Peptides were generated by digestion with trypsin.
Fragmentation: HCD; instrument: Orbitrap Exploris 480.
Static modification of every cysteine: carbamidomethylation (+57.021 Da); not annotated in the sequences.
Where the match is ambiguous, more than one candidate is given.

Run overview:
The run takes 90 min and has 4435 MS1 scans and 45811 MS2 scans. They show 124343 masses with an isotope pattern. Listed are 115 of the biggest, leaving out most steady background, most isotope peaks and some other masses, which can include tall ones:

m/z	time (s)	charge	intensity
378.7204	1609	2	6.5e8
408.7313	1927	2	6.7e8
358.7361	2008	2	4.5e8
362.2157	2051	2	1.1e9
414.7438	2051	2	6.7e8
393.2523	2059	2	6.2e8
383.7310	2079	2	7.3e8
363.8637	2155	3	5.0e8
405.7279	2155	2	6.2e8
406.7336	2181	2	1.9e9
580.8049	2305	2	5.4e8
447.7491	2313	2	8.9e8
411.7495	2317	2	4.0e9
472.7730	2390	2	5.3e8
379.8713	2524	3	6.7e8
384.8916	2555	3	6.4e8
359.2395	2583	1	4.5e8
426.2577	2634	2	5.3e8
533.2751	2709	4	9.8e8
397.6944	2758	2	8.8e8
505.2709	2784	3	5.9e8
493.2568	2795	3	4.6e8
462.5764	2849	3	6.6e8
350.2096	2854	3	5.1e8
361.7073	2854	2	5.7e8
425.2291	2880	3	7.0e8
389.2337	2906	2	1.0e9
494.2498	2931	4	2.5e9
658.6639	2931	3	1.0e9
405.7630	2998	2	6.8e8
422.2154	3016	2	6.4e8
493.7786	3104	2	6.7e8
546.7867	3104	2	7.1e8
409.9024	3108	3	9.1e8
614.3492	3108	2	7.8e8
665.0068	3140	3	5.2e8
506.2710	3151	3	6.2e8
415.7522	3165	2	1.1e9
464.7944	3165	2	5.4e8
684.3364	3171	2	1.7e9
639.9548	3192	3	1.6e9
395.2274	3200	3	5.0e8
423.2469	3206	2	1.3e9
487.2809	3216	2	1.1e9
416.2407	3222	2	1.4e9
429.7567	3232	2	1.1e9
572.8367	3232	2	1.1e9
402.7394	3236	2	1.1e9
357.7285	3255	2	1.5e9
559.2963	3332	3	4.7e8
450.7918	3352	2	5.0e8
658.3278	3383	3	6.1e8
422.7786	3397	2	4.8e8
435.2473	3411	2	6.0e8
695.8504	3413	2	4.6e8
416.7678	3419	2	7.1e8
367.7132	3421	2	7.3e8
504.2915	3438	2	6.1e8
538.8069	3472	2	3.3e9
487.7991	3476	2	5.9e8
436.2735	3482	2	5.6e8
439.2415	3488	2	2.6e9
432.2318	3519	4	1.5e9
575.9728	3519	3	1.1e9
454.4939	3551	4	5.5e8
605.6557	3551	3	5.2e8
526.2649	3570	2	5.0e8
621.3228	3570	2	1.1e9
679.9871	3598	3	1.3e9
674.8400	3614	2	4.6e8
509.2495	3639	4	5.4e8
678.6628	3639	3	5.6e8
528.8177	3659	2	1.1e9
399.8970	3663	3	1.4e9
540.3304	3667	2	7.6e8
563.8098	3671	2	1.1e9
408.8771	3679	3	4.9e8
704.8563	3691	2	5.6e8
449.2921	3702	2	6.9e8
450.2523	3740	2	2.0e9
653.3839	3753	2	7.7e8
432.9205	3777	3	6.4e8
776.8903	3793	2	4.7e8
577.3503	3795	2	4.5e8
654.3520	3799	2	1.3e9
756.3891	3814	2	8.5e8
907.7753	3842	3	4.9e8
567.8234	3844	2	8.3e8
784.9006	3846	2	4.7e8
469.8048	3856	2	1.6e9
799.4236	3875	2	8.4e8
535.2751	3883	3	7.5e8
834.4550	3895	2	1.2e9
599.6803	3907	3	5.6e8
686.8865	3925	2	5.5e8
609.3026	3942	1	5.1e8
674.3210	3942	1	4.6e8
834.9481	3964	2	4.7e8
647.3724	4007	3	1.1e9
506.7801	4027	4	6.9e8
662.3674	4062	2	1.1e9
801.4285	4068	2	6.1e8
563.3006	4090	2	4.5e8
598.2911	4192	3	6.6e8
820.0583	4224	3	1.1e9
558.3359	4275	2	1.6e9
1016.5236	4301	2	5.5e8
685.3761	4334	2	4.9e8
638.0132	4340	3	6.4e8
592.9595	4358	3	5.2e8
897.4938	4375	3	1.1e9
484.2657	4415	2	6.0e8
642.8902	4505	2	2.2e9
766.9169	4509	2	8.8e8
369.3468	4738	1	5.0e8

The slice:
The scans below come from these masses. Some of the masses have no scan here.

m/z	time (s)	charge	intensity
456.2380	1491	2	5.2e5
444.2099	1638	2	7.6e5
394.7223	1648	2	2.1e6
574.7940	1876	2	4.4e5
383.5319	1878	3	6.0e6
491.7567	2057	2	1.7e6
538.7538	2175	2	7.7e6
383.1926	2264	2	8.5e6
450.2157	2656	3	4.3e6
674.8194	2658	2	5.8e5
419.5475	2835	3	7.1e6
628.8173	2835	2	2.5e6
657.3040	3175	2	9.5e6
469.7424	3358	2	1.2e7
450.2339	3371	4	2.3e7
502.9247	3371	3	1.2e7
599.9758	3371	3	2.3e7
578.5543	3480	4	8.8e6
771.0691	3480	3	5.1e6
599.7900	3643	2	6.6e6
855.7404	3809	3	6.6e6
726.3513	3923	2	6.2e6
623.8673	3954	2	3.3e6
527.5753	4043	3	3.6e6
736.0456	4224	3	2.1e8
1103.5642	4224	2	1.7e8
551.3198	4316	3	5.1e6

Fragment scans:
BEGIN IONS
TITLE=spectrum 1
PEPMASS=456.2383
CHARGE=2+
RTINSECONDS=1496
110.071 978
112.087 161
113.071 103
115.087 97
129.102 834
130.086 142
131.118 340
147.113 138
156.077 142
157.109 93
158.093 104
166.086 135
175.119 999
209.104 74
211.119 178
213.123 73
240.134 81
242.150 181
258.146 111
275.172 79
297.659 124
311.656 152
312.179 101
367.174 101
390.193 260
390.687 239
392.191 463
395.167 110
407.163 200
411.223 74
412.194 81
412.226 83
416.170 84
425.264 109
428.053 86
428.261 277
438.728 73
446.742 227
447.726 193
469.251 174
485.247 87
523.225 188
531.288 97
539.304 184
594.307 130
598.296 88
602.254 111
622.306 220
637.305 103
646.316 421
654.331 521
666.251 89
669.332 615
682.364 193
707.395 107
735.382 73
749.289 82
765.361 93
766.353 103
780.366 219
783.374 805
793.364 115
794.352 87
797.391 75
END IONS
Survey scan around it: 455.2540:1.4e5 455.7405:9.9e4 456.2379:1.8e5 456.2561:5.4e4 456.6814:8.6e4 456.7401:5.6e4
Assignments:
175.119  y1
110.071  imm H
783.374  y6
654.331  y5
392.191  y6^2
447.726  parent-NH3^2
539.304  y4
112.087  imm R-NH3
258.146  b2
425.264  y3
158.093  y1-NH3
766.353  y6-NH3
637.305  y5-NH3
312.179  y2
765.361  y6-H2O
157.109  y1-H2O
240.134  b2-H2O
Suggested sequence: KEDNLHR
Reliability: 99%
Competing matches: none

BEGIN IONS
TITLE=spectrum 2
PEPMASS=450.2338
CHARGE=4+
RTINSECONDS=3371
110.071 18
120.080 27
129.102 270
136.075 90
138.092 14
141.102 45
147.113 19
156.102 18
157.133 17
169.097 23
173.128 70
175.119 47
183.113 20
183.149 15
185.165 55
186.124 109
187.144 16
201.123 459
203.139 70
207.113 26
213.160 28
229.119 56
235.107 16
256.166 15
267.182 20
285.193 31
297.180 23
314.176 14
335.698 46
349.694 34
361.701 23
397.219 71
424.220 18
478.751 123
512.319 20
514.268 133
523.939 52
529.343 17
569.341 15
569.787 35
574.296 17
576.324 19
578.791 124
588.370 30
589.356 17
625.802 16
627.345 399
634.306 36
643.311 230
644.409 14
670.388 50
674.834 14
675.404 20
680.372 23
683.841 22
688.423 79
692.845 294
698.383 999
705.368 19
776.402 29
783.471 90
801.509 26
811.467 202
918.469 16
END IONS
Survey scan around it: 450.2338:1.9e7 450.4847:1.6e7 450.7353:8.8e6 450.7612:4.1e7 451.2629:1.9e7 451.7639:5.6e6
Assignments:
201.123  a2
692.845  y11^2
643.311  y10^2
514.268  y8^2
578.791  y9^2
478.751  y7^2
136.075  imm Y
397.219  y6^2
229.119  b2
523.939  y13^3
175.119  y1
634.306  y10-H2O^2
569.787  y9-H2O^2
285.193  internal GKV
776.402  y6-NH3
361.701  y5^2
297.180  y4^2
683.841  y11-H2O^2
705.368  y5-NH3
576.324  y4-NH3
Suggested sequence: DLGKVEEAYAEVYRR
Reliability: 99%
Competing matches: none

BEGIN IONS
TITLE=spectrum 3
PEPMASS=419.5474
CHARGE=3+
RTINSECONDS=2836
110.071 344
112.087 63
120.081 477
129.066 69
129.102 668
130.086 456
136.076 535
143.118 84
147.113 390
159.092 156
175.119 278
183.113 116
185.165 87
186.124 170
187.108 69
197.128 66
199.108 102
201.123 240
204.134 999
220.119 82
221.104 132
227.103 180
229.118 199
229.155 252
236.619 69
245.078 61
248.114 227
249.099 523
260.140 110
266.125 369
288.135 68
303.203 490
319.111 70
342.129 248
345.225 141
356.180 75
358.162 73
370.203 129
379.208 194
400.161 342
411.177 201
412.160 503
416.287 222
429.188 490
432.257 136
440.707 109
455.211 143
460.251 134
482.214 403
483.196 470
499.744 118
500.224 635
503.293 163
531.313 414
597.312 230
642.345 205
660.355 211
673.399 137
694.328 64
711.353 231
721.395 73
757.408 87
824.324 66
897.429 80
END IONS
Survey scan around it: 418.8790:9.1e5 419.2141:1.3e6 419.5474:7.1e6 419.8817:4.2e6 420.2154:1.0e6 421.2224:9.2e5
Assignments:
204.134  y2
129.102  y1-H2O
500.224  b4
136.076  imm Y
249.099  b2-NH3
412.160  b3-NH3
303.203  y3
429.188  b3
483.196  b4-NH3
130.086  y1-NH3
531.313  y5
482.214  b4-H2O
147.113  y1
266.125  b2
110.071  imm H
342.129  internal PED
201.123  internal DL-CO
248.114  b2-H2O
416.287  y4
660.355  y6
642.345  y6-H2O
411.177  b3-H2O
229.118  internal DL
379.208  y7^2
227.103  internal PE
186.124  y2-H2O
455.211  internal PEDL
370.203  y7-H2O^2
199.108  internal PE-CO
757.408  y7
358.162  internal EDL
187.108  y2-NH3
824.324  b7-NH3
245.078  internal ED
Suggested sequence: QHYAPEDLVGK
Reliability: 99%
Competing matches: none

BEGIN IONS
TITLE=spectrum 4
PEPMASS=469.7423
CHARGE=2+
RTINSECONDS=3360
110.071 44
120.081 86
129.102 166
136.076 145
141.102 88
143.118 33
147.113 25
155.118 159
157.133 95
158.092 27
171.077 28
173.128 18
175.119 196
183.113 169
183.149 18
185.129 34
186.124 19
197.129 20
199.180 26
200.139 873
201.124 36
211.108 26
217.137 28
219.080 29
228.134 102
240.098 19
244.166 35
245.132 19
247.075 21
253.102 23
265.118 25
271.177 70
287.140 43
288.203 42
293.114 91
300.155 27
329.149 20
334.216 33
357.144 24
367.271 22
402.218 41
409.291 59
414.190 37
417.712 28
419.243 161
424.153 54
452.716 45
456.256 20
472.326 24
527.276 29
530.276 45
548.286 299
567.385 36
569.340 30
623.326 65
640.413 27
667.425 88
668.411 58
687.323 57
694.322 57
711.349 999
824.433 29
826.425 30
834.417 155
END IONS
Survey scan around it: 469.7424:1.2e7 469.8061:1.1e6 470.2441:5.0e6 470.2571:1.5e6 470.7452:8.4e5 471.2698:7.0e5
Assignments:
711.349  y5
200.139  a2
548.286  y4
175.119  y1
419.243  y3
136.076  imm Y
228.134  b2
293.114  internal YE
271.177  y2-NH3
694.322  y5-NH3
424.153  internal YEM
530.276  y4-H2O
288.203  y2
402.218  y3-NH3
824.433  y6
217.137  internal MI-CO
158.092  y1-NH3
211.108  b2-NH3
265.118  internal YE-CO
245.132  internal MI
Suggested sequence: NIYEMIR
Reliability: 99%
Competing matches: none

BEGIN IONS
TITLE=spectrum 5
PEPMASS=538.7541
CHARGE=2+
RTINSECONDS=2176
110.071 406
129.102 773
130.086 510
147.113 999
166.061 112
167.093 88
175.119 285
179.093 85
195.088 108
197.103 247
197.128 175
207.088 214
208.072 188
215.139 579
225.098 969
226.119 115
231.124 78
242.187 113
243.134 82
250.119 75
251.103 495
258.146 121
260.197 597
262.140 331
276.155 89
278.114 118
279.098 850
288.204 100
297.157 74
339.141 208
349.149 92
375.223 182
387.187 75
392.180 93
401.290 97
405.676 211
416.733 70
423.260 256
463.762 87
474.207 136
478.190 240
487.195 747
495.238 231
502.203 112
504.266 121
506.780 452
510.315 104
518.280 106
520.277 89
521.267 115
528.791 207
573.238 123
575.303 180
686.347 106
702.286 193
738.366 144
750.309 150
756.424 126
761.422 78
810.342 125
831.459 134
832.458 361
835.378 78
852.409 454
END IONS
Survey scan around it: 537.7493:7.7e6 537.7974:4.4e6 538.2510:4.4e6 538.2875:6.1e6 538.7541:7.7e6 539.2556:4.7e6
Assignments:
147.113  y1
225.098  b2
129.102  y1-H2O
130.086  y1-NH3
852.409  y7
110.071  imm H
262.140  y2
197.103  a2
478.190  internal NYAE
495.238  y8^2
207.088  b2-H2O
339.141  b3
702.286  b6
375.223  y3
575.303  y5
738.366  y6
474.207  a4
573.238  b5
504.266  y4
502.203  b4
349.149  internal NYA
835.378  y7-NH3
Suggested sequence: SHNYAELDK
Reliability: 99%
Competing matches: none

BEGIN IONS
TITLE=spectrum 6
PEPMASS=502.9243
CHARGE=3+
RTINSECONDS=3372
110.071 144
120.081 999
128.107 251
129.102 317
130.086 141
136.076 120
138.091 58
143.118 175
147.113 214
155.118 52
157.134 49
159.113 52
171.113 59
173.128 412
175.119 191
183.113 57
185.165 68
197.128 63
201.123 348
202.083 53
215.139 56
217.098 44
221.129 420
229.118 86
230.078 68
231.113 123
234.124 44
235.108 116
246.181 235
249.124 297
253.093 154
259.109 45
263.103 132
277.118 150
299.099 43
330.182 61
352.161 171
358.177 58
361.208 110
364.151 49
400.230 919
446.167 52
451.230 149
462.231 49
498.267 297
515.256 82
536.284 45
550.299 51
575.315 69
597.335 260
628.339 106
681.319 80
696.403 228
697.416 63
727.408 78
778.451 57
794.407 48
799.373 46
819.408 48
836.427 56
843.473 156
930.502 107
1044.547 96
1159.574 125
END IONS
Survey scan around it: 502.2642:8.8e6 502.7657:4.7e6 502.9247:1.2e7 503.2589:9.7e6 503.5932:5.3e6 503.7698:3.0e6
Assignments:
120.081  imm F
221.129  internal TF-CO
173.128  a2
201.123  b2
129.102  y1-H2O
249.124  internal TF
498.267  y4
597.335  y5
246.181  y2
696.403  y6
147.113  y1
352.161  internal VHD
843.473  y7
253.093  internal HD
451.230  internal VVHD
110.071  imm H
130.086  y1-NH3
263.103  internal FD
1159.574  y10
231.113  internal TF-H2O
235.108  internal SF
361.208  y3
930.502  y8
1044.547  y9
230.078  internal DN
330.182  b3-H2O
183.113  b2-H2O
202.083  internal NS
364.151  internal TFD
217.098  internal SF-H2O
Suggested sequence: VTFDNSFVVHDVK
Reliability: 99%
Competing matches: none

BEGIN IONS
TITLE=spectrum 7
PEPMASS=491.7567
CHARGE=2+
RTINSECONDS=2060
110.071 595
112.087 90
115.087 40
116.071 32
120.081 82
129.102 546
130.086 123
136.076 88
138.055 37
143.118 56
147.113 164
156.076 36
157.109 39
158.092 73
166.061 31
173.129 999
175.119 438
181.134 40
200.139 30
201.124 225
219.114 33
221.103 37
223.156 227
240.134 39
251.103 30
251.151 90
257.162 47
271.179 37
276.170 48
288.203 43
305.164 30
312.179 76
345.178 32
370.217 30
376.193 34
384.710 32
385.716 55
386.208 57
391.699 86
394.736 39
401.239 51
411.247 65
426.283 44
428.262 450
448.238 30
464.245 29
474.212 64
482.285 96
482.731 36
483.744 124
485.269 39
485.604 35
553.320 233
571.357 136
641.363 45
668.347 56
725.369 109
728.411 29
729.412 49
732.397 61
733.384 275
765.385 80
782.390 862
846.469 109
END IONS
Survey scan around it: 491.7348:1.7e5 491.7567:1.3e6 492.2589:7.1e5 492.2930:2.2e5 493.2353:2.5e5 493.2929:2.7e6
Assignments:
173.129  a2
782.390  y8
110.071  imm H
175.119  y1
553.320  y5
201.124  b2
725.369  y7
482.285  y4
112.087  imm R-NH3
391.699  y8^2
312.179  y2
158.092  y1-NH3
411.247  y3
668.347  y6
157.109  y1-H2O
240.134  b3-H2O
448.238  y9^2
Suggested sequence: SLGGDAAVHR
Reliability: 99%
Competing matches: none

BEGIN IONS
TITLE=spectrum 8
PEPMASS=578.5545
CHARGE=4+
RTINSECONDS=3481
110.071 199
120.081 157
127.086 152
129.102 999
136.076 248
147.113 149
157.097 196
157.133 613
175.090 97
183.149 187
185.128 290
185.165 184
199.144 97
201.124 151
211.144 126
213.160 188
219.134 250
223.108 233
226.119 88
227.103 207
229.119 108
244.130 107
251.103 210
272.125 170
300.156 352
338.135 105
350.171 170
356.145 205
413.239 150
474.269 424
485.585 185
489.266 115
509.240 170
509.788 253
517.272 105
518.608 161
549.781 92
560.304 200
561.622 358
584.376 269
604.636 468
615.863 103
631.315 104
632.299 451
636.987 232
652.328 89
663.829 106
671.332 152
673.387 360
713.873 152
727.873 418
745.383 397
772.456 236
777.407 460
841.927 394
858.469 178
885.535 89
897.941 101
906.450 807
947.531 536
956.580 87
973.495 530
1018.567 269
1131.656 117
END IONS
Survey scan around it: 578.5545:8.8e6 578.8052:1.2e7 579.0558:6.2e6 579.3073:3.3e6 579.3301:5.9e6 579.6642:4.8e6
Assignments:
906.450  b15^2
604.636  b15^3
777.407  b13^2
727.873  b12^2
841.927  b14^2
561.622  b14^3
219.134  y2
636.987  b16^3
356.145  internal EEP
110.071  imm H
485.585  b12^3
518.608  b13^3
671.332  b11^2
201.124  y2-H2O
338.135  internal EEP-H2O
897.941  b15-NH3^2
549.781  b9^2
Suggested sequence: KHQDQRPAHWGLVEEPLALS
Reliability: 90%
Competing matches: none

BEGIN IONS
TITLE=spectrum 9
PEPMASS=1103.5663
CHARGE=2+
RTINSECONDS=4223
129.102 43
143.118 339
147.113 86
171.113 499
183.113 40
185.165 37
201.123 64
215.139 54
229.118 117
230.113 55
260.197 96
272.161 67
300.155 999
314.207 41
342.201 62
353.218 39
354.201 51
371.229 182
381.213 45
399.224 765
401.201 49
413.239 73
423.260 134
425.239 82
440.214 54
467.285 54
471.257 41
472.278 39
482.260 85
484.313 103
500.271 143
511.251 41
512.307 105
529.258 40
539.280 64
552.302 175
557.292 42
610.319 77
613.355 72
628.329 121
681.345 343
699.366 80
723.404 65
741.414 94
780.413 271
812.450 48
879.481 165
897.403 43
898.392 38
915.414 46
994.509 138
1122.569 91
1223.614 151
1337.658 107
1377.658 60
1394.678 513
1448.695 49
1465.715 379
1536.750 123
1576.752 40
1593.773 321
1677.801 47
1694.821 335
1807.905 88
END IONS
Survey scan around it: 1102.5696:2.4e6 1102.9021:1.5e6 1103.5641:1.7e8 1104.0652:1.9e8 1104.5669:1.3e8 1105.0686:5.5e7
Assignments:
300.155  b3
399.224  b4
1394.678  y12
171.113  b2
1465.715  y13
681.345  y5
143.118  a2
1694.821  y16
1593.773  y15
780.413  y6
371.229  a4
552.302  y4
879.481  y7
1223.614  y10
994.509  y8
423.260  y3
1536.750  y14
229.118  internal EV
1337.658  y11
512.307  b5
484.313  a5
260.197  y2
741.414  b8
1122.569  y9
1807.905  y17
147.113  y1
613.355  b6
272.161  a3
723.404  b8-H2O
201.123  internal EV-CO
342.201  internal IEV
1377.658  y12-NH3
230.113  internal TQ
215.139  internal IT
1448.695  y13-NH3
812.450  b9
1677.801  y16-NH3
381.213  b4-H2O
129.102  y1-H2O
314.207  internal VIT
1576.752  y15-NH3
Suggested sequence: GIEVITGAAGNTQDVVEEYLK
Reliability: 99%
Competing matches: none

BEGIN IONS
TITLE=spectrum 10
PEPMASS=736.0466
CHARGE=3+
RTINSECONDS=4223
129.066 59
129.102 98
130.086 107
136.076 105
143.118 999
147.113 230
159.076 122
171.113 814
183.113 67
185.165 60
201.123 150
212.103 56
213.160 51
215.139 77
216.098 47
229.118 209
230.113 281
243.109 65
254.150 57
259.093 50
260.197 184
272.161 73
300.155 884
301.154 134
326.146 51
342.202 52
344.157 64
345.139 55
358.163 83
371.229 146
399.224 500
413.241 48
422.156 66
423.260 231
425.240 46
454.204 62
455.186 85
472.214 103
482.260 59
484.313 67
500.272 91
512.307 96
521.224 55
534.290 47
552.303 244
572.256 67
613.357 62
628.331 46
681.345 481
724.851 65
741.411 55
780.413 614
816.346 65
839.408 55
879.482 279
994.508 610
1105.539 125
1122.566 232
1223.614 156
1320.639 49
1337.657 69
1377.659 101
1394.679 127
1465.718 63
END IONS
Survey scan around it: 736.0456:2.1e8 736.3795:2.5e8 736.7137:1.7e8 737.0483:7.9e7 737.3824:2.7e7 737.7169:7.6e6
The same neutral mass as scan 9, at another charge and at about the same time. Recurring here: scan 9's y6, y7, y8, y9, y10, y11, y12 and y13.
Assignments:
143.118  a2
300.155  b3
171.113  b2
780.413  y6
994.508  y8
399.224  b4
681.345  y5
230.113  internal TQ
879.482  y7
552.303  y4
1122.566  y9
423.260  y3
147.113  y1
229.118  internal EV
260.197  y2
1223.614  y10
201.123  internal EV-CO
371.229  a4
1394.679  y12
1105.539  y9-NH3
159.076  internal TG
130.086  y1-NH3
136.076  imm Y
1377.659  y12-NH3
129.102  y1-H2O
512.307  b5
358.163  internal VEE
215.139  internal IT
272.161  a3
1337.657  y11
484.313  a5
422.156  internal EEY
724.851  y13-NH3^2
243.109  internal AGN
344.157  internal NTQ
1465.718  y13
613.357  b6
185.165  internal VI-CO
129.066  internal GA
212.103  internal TQ-H2O
741.411  b8
839.408  y16-NH3^2
345.139  internal TQD
521.224  internal VEEY
342.202  internal IEV
213.160  internal VI
326.146  internal NTQ-H2O
259.093  internal EE
1320.639  y11-NH3
534.290  y4-H2O
216.098  internal NT
Suggested sequence: GIEVITGAAGNTQDVVEEYLK
Reliability: 99%
Competing matches: none

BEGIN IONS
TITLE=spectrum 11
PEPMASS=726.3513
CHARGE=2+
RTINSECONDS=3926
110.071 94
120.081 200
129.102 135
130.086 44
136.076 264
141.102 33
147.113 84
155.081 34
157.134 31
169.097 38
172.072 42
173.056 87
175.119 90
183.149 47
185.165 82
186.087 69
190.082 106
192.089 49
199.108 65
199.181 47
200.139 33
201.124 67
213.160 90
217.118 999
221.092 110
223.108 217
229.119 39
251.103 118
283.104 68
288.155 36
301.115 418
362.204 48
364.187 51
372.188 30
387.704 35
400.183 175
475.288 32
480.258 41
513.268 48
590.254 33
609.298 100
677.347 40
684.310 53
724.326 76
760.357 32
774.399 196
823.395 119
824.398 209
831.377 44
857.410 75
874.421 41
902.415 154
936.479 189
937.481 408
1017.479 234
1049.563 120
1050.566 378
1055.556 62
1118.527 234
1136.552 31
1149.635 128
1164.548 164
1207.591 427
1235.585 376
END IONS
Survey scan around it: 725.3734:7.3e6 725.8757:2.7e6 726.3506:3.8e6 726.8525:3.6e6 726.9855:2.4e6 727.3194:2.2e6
Assignments:
217.118  y2
1207.591  a10
1235.585  b10
136.076  imm Y
1118.527  y9
1017.479  b8
120.081  imm F
1164.548  b9
221.092  b2
199.108  y2-H2O
684.310  internal PWRED
831.377  internal PWREDF
288.155  y3
1136.552  a9
Suggested sequence: YGLPWREDFAPT
Reliability: 60%
Competing matches: none

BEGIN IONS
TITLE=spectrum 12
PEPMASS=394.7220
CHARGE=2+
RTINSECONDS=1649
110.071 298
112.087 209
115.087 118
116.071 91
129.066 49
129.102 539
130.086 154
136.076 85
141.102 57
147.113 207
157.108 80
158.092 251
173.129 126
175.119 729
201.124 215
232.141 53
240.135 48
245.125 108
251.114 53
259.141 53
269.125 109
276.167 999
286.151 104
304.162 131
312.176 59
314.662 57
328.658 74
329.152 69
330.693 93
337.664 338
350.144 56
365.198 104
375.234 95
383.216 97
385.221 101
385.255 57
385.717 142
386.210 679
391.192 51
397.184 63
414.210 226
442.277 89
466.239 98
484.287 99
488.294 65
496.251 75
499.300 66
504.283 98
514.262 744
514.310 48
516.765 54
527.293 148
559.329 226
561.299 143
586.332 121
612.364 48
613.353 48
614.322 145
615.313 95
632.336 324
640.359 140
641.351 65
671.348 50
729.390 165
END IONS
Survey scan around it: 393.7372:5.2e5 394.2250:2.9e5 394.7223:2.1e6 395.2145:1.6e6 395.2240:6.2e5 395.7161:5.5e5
Assignments:
175.119  y1
386.210  parent-NH3^2
632.336  y6
158.092  y1-NH3
414.210  b4
112.087  imm R-NH3
527.293  b5
614.322  b6
561.299  y5
385.717  parent-H2O^2
586.332  a6
245.125  y2-NH3
504.283  y4
615.313  y6-NH3
375.234  y3
157.108  y1-H2O
499.300  a5
397.184  b4-NH3
Suggested sequence: RAGELSR
Reliability: 99%
Competing matches: none

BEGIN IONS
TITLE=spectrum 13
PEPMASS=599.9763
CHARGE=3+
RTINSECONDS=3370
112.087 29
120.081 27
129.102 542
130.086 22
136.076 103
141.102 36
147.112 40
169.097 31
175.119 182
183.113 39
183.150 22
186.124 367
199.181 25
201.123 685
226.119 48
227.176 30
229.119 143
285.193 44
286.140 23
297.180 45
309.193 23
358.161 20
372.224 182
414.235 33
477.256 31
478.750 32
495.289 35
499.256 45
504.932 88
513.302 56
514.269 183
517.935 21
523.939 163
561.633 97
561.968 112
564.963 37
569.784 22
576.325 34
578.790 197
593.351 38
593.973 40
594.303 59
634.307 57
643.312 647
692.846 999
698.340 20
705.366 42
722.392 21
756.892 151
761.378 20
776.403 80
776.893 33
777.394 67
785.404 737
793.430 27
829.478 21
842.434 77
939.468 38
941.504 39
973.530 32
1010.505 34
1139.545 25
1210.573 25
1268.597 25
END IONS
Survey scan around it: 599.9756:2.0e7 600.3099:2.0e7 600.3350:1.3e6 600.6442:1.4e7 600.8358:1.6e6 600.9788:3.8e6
The same neutral mass as scan 2, in a different charge state and at about the same time. Shared peaks include scan 2's y1, y4^2, y7^2, y8^2, y9^2, y10^2, y11^2 and y13^3.
Assignments:
692.846  y11^2
785.404  y13^2
201.123  a2
643.312  y10^2
186.124  internal GK
578.790  y9^2
514.269  y8^2
175.119  y1
523.939  y13^3
756.892  y12^2
229.119  b2
561.968  y14^3 isotope
136.076  imm Y
561.633  y14^3
504.932  y12^3
776.403  y6-NH3
594.303  parent-NH3^3
634.307  y10-H2O^2
513.302  b5
297.180  y4^2
285.193  internal GKV
705.366  y5-NH3
593.973  parent-H2O^3
593.351  y4
939.468  y7-NH3
495.289  b5-H2O
1010.505  y8-NH3
576.325  y4-NH3
414.235  b4
776.893  y13-NH3^2
478.750  y7^2
477.256  y3-NH3
112.087  imm R-NH3
793.430  y6
1139.545  y9-NH3
1268.597  y10-NH3
286.140  b3
569.784  y9-H2O^2
722.392  y5
358.161  internal VEE
Suggested sequence: DLGKVEEAYAEVYRR
Reliability: 99%
Competing matches: none

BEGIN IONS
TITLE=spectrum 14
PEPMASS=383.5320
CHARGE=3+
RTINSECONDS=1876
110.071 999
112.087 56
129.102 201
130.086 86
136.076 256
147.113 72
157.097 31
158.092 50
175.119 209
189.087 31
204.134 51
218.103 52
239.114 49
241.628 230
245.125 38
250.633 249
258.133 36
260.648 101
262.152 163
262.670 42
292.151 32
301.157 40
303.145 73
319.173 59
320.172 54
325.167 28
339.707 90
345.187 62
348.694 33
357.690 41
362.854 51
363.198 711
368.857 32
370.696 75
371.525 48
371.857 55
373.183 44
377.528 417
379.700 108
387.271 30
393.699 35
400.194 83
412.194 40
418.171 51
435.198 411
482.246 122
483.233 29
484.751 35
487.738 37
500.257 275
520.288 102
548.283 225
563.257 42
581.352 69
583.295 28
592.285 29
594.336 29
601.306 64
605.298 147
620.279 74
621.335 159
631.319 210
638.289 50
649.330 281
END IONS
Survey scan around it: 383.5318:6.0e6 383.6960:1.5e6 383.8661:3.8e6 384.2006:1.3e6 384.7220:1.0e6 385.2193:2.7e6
Assignments:
110.071  imm H
363.198  y3
377.528  parent-H2O^3
435.198  b3
649.330  b5
500.257  y4
136.076  imm Y
250.633  y4^2
241.628  y4-H2O^2
548.283  b4
631.319  b5-H2O
175.119  y1
262.152  y2
621.335  a5
482.246  y4-H2O
520.288  a4
303.145  b2-NH3
601.306  y5
345.187  y3-H2O
112.087  imm R-NH3
320.172  b2
218.103  b3^2
418.171  b3-NH3
158.092  y1-NH3
239.114  internal TH
301.157  y5^2
245.125  y2-NH3
487.738  b8^2
484.751  y8-NH3^2
393.699  b6^2
348.694  y6-H2O^2
292.151  y5-H2O^2
189.087  internal TS
483.233  y4-NH3
583.295  y5-H2O
325.167  b5^2
Suggested sequence: YRDLTHTSR
Reliability: 99%
Competing matches: none

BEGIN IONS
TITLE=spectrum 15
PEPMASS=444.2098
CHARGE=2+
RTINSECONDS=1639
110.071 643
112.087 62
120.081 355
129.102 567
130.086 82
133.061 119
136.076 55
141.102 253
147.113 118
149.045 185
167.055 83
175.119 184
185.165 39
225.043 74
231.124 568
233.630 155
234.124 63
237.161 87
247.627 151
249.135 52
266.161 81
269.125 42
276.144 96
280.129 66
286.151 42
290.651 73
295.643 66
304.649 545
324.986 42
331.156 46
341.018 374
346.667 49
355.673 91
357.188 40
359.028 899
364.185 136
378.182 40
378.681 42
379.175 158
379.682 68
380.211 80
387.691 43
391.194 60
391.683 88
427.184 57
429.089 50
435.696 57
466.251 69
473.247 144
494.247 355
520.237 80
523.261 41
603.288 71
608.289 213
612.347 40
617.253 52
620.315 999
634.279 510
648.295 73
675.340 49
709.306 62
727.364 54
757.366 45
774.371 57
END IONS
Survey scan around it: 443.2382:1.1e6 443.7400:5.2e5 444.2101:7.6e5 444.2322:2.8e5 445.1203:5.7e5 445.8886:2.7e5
Assignments:
110.071  imm H
304.649  b5^2
120.081  imm F
494.247  b4
608.289  b5
247.627  b4^2
133.061  y1
466.251  a4
295.643  b5-H2O^2
280.129  y2
112.087  imm R-NH3
435.696  parent-NH3^2
286.151  b2
269.125  b2-NH3
357.188  b3
378.182  b6^2
Suggested sequence: ERAHNFN
Reliability: 95%
Competing matches: none

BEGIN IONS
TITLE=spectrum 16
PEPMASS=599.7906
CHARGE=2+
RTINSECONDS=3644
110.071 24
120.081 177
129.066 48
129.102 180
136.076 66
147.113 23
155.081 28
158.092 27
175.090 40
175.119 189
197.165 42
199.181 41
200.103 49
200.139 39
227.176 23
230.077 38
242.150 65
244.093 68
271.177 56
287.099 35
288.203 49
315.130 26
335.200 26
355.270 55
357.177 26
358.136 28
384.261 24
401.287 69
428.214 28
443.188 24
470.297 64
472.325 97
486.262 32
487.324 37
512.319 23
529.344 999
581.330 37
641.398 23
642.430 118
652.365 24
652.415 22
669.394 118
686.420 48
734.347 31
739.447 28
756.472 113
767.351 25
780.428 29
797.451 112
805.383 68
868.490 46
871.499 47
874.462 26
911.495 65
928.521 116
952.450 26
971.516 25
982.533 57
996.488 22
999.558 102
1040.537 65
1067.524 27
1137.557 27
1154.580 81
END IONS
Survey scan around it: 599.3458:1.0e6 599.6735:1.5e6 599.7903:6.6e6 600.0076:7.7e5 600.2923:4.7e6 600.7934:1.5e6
Assignments:
129.102  y1-H2O
136.076  imm Y
175.090  a2
1067.524  y9
147.113  y1
996.488  y8
Suggested sequence: MAEDLTDYLK
Reliability: 90%
Competing matches: none
Apparently also in the isolation window: KLLDQAQAGDNIGALLR [z=3] - y1 175.119, y2 288.203, b3 355.270, y3 401.287, b4 470.297, y4 472.325, y5 529.344, y6 642.430, b6 669.394, y7 756.472, b7 797.451, b8 868.490, y8 871.499, y9 928.521, y10 999.558, b10 1040.537, b11 1154.580

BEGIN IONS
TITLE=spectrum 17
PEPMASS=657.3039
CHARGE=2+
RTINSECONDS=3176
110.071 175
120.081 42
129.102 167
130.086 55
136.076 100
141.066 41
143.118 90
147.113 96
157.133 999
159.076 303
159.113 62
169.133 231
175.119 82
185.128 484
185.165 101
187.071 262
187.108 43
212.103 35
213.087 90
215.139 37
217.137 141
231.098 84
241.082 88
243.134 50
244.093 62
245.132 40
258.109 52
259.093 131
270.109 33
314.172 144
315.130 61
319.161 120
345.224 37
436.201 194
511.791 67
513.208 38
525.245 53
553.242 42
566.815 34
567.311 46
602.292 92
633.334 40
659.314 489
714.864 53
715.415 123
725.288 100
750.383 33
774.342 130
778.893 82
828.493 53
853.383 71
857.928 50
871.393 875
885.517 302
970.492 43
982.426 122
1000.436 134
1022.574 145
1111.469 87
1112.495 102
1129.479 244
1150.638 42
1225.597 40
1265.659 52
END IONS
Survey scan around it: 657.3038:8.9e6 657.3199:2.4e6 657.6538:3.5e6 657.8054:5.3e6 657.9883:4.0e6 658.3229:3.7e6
Assignments:
157.133  a2
871.393  y8
659.314  y6
185.128  b2
1129.479  y10
436.201  y8^2
129.102  y1-H2O
314.172  b3
1000.436  y9
259.093  internal EE
774.342  y7
982.426  y9-H2O
319.161  y3
147.113  y1
602.292  y5
213.087  internal PD
241.082  internal EE-H2O
1111.469  y10-H2O
231.098  internal EE-CO
853.383  y8-H2O
130.086  y1-NH3
243.134  internal IE
553.242  internal PDGPW
215.139  internal IE-CO
270.109  internal PDG
Suggested sequence: AIEEPDGPWGDK
Reliability: 99%
Competing matches: none

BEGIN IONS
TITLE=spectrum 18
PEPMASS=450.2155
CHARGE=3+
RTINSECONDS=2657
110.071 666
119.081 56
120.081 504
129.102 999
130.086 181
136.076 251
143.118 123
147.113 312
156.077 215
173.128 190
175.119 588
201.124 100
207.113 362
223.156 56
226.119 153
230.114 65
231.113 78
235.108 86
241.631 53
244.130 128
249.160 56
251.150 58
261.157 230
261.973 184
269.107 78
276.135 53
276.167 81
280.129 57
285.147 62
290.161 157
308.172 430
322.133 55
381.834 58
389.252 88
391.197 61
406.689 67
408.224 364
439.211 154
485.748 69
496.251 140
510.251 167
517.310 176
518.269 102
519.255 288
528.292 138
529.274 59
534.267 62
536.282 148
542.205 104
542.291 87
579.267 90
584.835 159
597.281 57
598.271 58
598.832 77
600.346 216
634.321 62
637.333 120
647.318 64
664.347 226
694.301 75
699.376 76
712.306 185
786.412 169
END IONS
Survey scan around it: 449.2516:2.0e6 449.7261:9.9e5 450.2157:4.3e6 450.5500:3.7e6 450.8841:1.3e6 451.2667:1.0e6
Assignments:
129.102  y1-H2O
110.071  imm H
120.081  imm F
308.172  b3
408.224  y3
147.113  y1
519.255  y4-NH3
261.157  y2
712.306  b7
130.086  y1-NH3
510.251  b5
290.161  b3-H2O
439.211  b4
536.282  y4
244.130  y2-NH3
143.118  a2
637.333  y5
518.269  y4-H2O
579.267  b6-H2O
269.107  internal HM
694.301  b7-H2O
230.114  internal TQ
391.197  y3-NH3
251.150  internal LH
597.281  b6
223.156  internal LH-CO
276.135  internal QF
Suggested sequence: GLHMASDTQFNK
Reliability: 99%
Competing matches: none

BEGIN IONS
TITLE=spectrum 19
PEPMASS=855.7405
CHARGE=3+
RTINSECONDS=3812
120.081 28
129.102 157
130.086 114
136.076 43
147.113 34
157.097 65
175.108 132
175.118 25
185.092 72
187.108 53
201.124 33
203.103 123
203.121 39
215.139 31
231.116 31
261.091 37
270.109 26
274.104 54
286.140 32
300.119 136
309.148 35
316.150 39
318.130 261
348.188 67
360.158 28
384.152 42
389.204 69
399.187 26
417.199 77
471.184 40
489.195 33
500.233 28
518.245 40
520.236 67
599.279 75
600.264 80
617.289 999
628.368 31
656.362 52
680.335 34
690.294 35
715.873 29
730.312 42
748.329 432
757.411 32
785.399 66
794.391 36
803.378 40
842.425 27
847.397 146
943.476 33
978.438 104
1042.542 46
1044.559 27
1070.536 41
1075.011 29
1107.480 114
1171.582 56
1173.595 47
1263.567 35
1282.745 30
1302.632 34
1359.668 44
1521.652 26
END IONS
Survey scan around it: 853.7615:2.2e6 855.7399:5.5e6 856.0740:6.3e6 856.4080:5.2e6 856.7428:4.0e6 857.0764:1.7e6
Assignments:
617.289  y6
748.329  y7
318.130  b3
129.102  y1-H2O
847.397  y8
300.119  b3-H2O
175.108  a2
203.103  b2
130.086  y1-NH3
1107.480  y10
978.438  y9
600.264  y6-NH3
417.199  b4
599.279  y6-H2O
185.092  b2-H2O
389.204  a4
520.236  y5
348.188  y3
157.097  internal GV
274.104  internal TGD
1173.595  b11
1359.668  b13
384.152  internal PGDN
730.312  y7-H2O
803.378  b8
471.184  internal PGDNS
518.245  b5
316.150  internal TDV
203.121  internal MV-CO
261.091  internal EM
794.391  b15^2
1263.567  y12
309.148  y6^2
690.294  b7
680.335  b13^2
147.113  y1
1302.632  b12
201.124  internal VT
286.140  internal GDI
231.116  internal MV
1075.011  y20^2
500.233  b5-H2O
360.158  internal VEM
1044.559  b10
270.109  internal PGD
399.187  b4-H2O
1521.652  y14
Suggested sequence: TTDVTGDIKLEEGVEMVMPGDNSK
Reliability: 99%
Competing matches: none

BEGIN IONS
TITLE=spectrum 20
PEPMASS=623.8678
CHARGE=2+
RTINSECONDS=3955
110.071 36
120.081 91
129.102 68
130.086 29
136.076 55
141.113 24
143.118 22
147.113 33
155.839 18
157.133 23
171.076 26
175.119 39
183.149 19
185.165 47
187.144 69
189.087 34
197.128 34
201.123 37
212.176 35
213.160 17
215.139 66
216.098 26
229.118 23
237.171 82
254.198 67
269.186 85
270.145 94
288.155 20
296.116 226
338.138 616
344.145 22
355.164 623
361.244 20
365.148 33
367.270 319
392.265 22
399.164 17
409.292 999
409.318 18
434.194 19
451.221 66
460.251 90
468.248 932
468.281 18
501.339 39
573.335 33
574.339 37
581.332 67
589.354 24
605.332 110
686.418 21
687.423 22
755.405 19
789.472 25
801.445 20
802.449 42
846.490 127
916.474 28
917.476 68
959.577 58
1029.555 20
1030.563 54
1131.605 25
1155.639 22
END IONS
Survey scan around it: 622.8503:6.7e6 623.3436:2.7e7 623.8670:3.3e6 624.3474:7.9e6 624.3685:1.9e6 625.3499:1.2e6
Assignments:
846.490  y8
270.145  b3-H2O
129.102  y1-H2O
959.577  y9
189.087  b2
147.113  y1
130.086  y1-NH3
171.076  b2-H2O
789.472  y7
589.354  y5
288.155  b3
361.244  y3
Suggested sequence: STVIGSIVETIK
Reliability: 90%
Competing matches: none
Apparently also in the isolation window: ITLDDIIPSTR [z=2] - y1 175.119, b2 215.139, y4 460.251, y5 573.335, y6 686.418, y7 801.445, y8 916.474, y9 1029.555

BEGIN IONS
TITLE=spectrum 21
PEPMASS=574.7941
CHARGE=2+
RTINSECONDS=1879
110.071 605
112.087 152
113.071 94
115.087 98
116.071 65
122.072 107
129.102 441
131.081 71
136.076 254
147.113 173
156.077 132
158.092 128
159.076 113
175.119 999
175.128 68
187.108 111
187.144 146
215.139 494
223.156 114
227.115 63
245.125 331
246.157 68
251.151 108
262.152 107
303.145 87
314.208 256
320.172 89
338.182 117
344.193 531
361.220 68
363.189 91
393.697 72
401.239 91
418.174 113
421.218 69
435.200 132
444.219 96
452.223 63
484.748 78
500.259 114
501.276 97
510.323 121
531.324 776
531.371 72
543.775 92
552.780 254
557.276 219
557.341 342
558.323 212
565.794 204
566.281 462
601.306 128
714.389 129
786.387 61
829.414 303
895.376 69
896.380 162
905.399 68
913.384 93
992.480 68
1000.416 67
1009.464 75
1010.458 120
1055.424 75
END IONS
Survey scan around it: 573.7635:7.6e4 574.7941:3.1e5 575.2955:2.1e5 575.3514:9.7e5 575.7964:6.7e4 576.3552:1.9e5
The same neutral mass as scan 14, in a different charge state and at about the same time. Shared peaks include scan 14's b2, b3, b6^2, y1, y2, y4 and y5.
Assignments:
175.119  y1
110.071  imm H
566.281  parent-NH3^2
245.125  y2-NH3
829.414  y7
136.076  imm Y
565.794  parent-H2O^2
112.087  imm R-NH3
435.200  b3
714.389  y6
601.306  y5
158.092  y1-NH3
500.259  y4
418.174  b3-NH3
262.152  y2
444.219  b7^2
320.172  b2
303.145  b2-NH3
484.748  y8-NH3^2
393.697  b6^2
786.387  b6
Suggested sequence: YRDLTHTSR
Reliability: 99%
Competing matches: none

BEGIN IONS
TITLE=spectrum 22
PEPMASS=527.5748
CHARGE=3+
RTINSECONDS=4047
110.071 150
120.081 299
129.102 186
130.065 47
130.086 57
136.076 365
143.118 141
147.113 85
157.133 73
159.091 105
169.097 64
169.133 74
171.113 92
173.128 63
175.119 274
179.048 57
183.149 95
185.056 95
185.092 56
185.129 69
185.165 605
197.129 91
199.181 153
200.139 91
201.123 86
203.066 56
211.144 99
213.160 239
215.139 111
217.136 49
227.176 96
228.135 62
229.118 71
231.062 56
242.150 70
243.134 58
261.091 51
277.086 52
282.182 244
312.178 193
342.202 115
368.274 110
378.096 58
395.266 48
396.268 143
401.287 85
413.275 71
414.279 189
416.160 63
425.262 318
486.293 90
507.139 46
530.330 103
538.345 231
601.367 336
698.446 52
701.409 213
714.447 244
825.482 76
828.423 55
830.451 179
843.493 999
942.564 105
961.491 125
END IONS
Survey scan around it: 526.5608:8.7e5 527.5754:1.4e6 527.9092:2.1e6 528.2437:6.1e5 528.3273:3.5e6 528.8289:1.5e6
Assignments:
136.076  imm Y
425.262  y3
175.119  y1
538.345  y4
701.409  y5
312.178  y2
830.451  y6
110.071  imm H
961.491  y7
378.096  b3
203.066  a2
231.062  b2
507.139  b4
Suggested sequence: DDM(ox)ELMEYLIHR
Reliability: 99%
Competing matches: none

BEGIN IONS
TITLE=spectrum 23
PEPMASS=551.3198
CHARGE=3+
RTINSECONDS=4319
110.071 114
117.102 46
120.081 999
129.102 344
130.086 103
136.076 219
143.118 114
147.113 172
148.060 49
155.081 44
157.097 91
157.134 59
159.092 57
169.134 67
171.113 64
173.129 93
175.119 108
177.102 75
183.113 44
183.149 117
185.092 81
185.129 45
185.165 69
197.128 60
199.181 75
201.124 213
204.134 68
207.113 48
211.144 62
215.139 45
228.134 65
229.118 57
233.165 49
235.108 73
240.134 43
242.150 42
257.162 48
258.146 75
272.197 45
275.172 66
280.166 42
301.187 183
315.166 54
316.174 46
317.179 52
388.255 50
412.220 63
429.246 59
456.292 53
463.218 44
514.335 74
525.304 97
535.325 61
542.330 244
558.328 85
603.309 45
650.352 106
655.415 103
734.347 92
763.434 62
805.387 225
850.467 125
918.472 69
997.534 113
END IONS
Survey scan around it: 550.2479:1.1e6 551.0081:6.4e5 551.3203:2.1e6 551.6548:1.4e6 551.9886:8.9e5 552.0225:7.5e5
Assignments:
120.081  imm F
129.102  y1-H2O
542.330  b5
147.113  y1
850.467  y7
997.534  y8
650.352  y5
655.415  b6
130.086  y1-NH3
525.304  b5-NH3
258.146  y2-NH3
514.335  a5
275.172  y2
412.220  b4-NH3
211.144  b2-NH3
763.434  y6
535.325  y4
429.246  b4
315.166  internal SNL
388.255  y3
257.162  y2-H2O
463.218  internal FSLD
Suggested sequence: KVSNLIFSLDFLQK
Reliability: 99%
Competing matches: none

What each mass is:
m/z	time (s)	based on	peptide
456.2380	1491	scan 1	KEDNLHR
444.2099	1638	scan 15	ERAHNFN
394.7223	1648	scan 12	RAGELSR
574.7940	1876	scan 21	YRDLTHTSR
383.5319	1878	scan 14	YRDLTHTSR
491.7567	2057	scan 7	SLGGDAAVHR
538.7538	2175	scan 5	SHNYAELDK
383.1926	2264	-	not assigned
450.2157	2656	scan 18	GLHMASDTQFNK
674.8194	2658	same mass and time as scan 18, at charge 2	GLHMASDTQFNK
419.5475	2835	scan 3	QHYAPEDLVGK
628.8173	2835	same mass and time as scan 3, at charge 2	QHYAPEDLVGK
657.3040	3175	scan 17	AIEEPDGPWGDK
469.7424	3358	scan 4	NIYEMIR
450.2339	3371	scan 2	DLGKVEEAYAEVYRR
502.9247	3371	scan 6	VTFDNSFVVHDVK
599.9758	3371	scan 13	DLGKVEEAYAEVYRR
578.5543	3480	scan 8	KHQDQRPAHWGLVEEPLALS
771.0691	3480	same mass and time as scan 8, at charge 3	KHQDQRPAHWGLVEEPLALS
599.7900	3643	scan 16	MAEDLTDYLK
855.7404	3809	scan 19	TTDVTGDIKLEEGVEMVMPGDNSK
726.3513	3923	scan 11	YGLPWREDFAPT (uncertain)
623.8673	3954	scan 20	STVIGSIVETIK
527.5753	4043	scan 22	DDM(ox)ELMEYLIHR
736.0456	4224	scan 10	GIEVITGAAGNTQDVVEEYLK
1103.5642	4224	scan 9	GIEVITGAAGNTQDVVEEYLK
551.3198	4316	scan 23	KVSNLIFSLDFLQK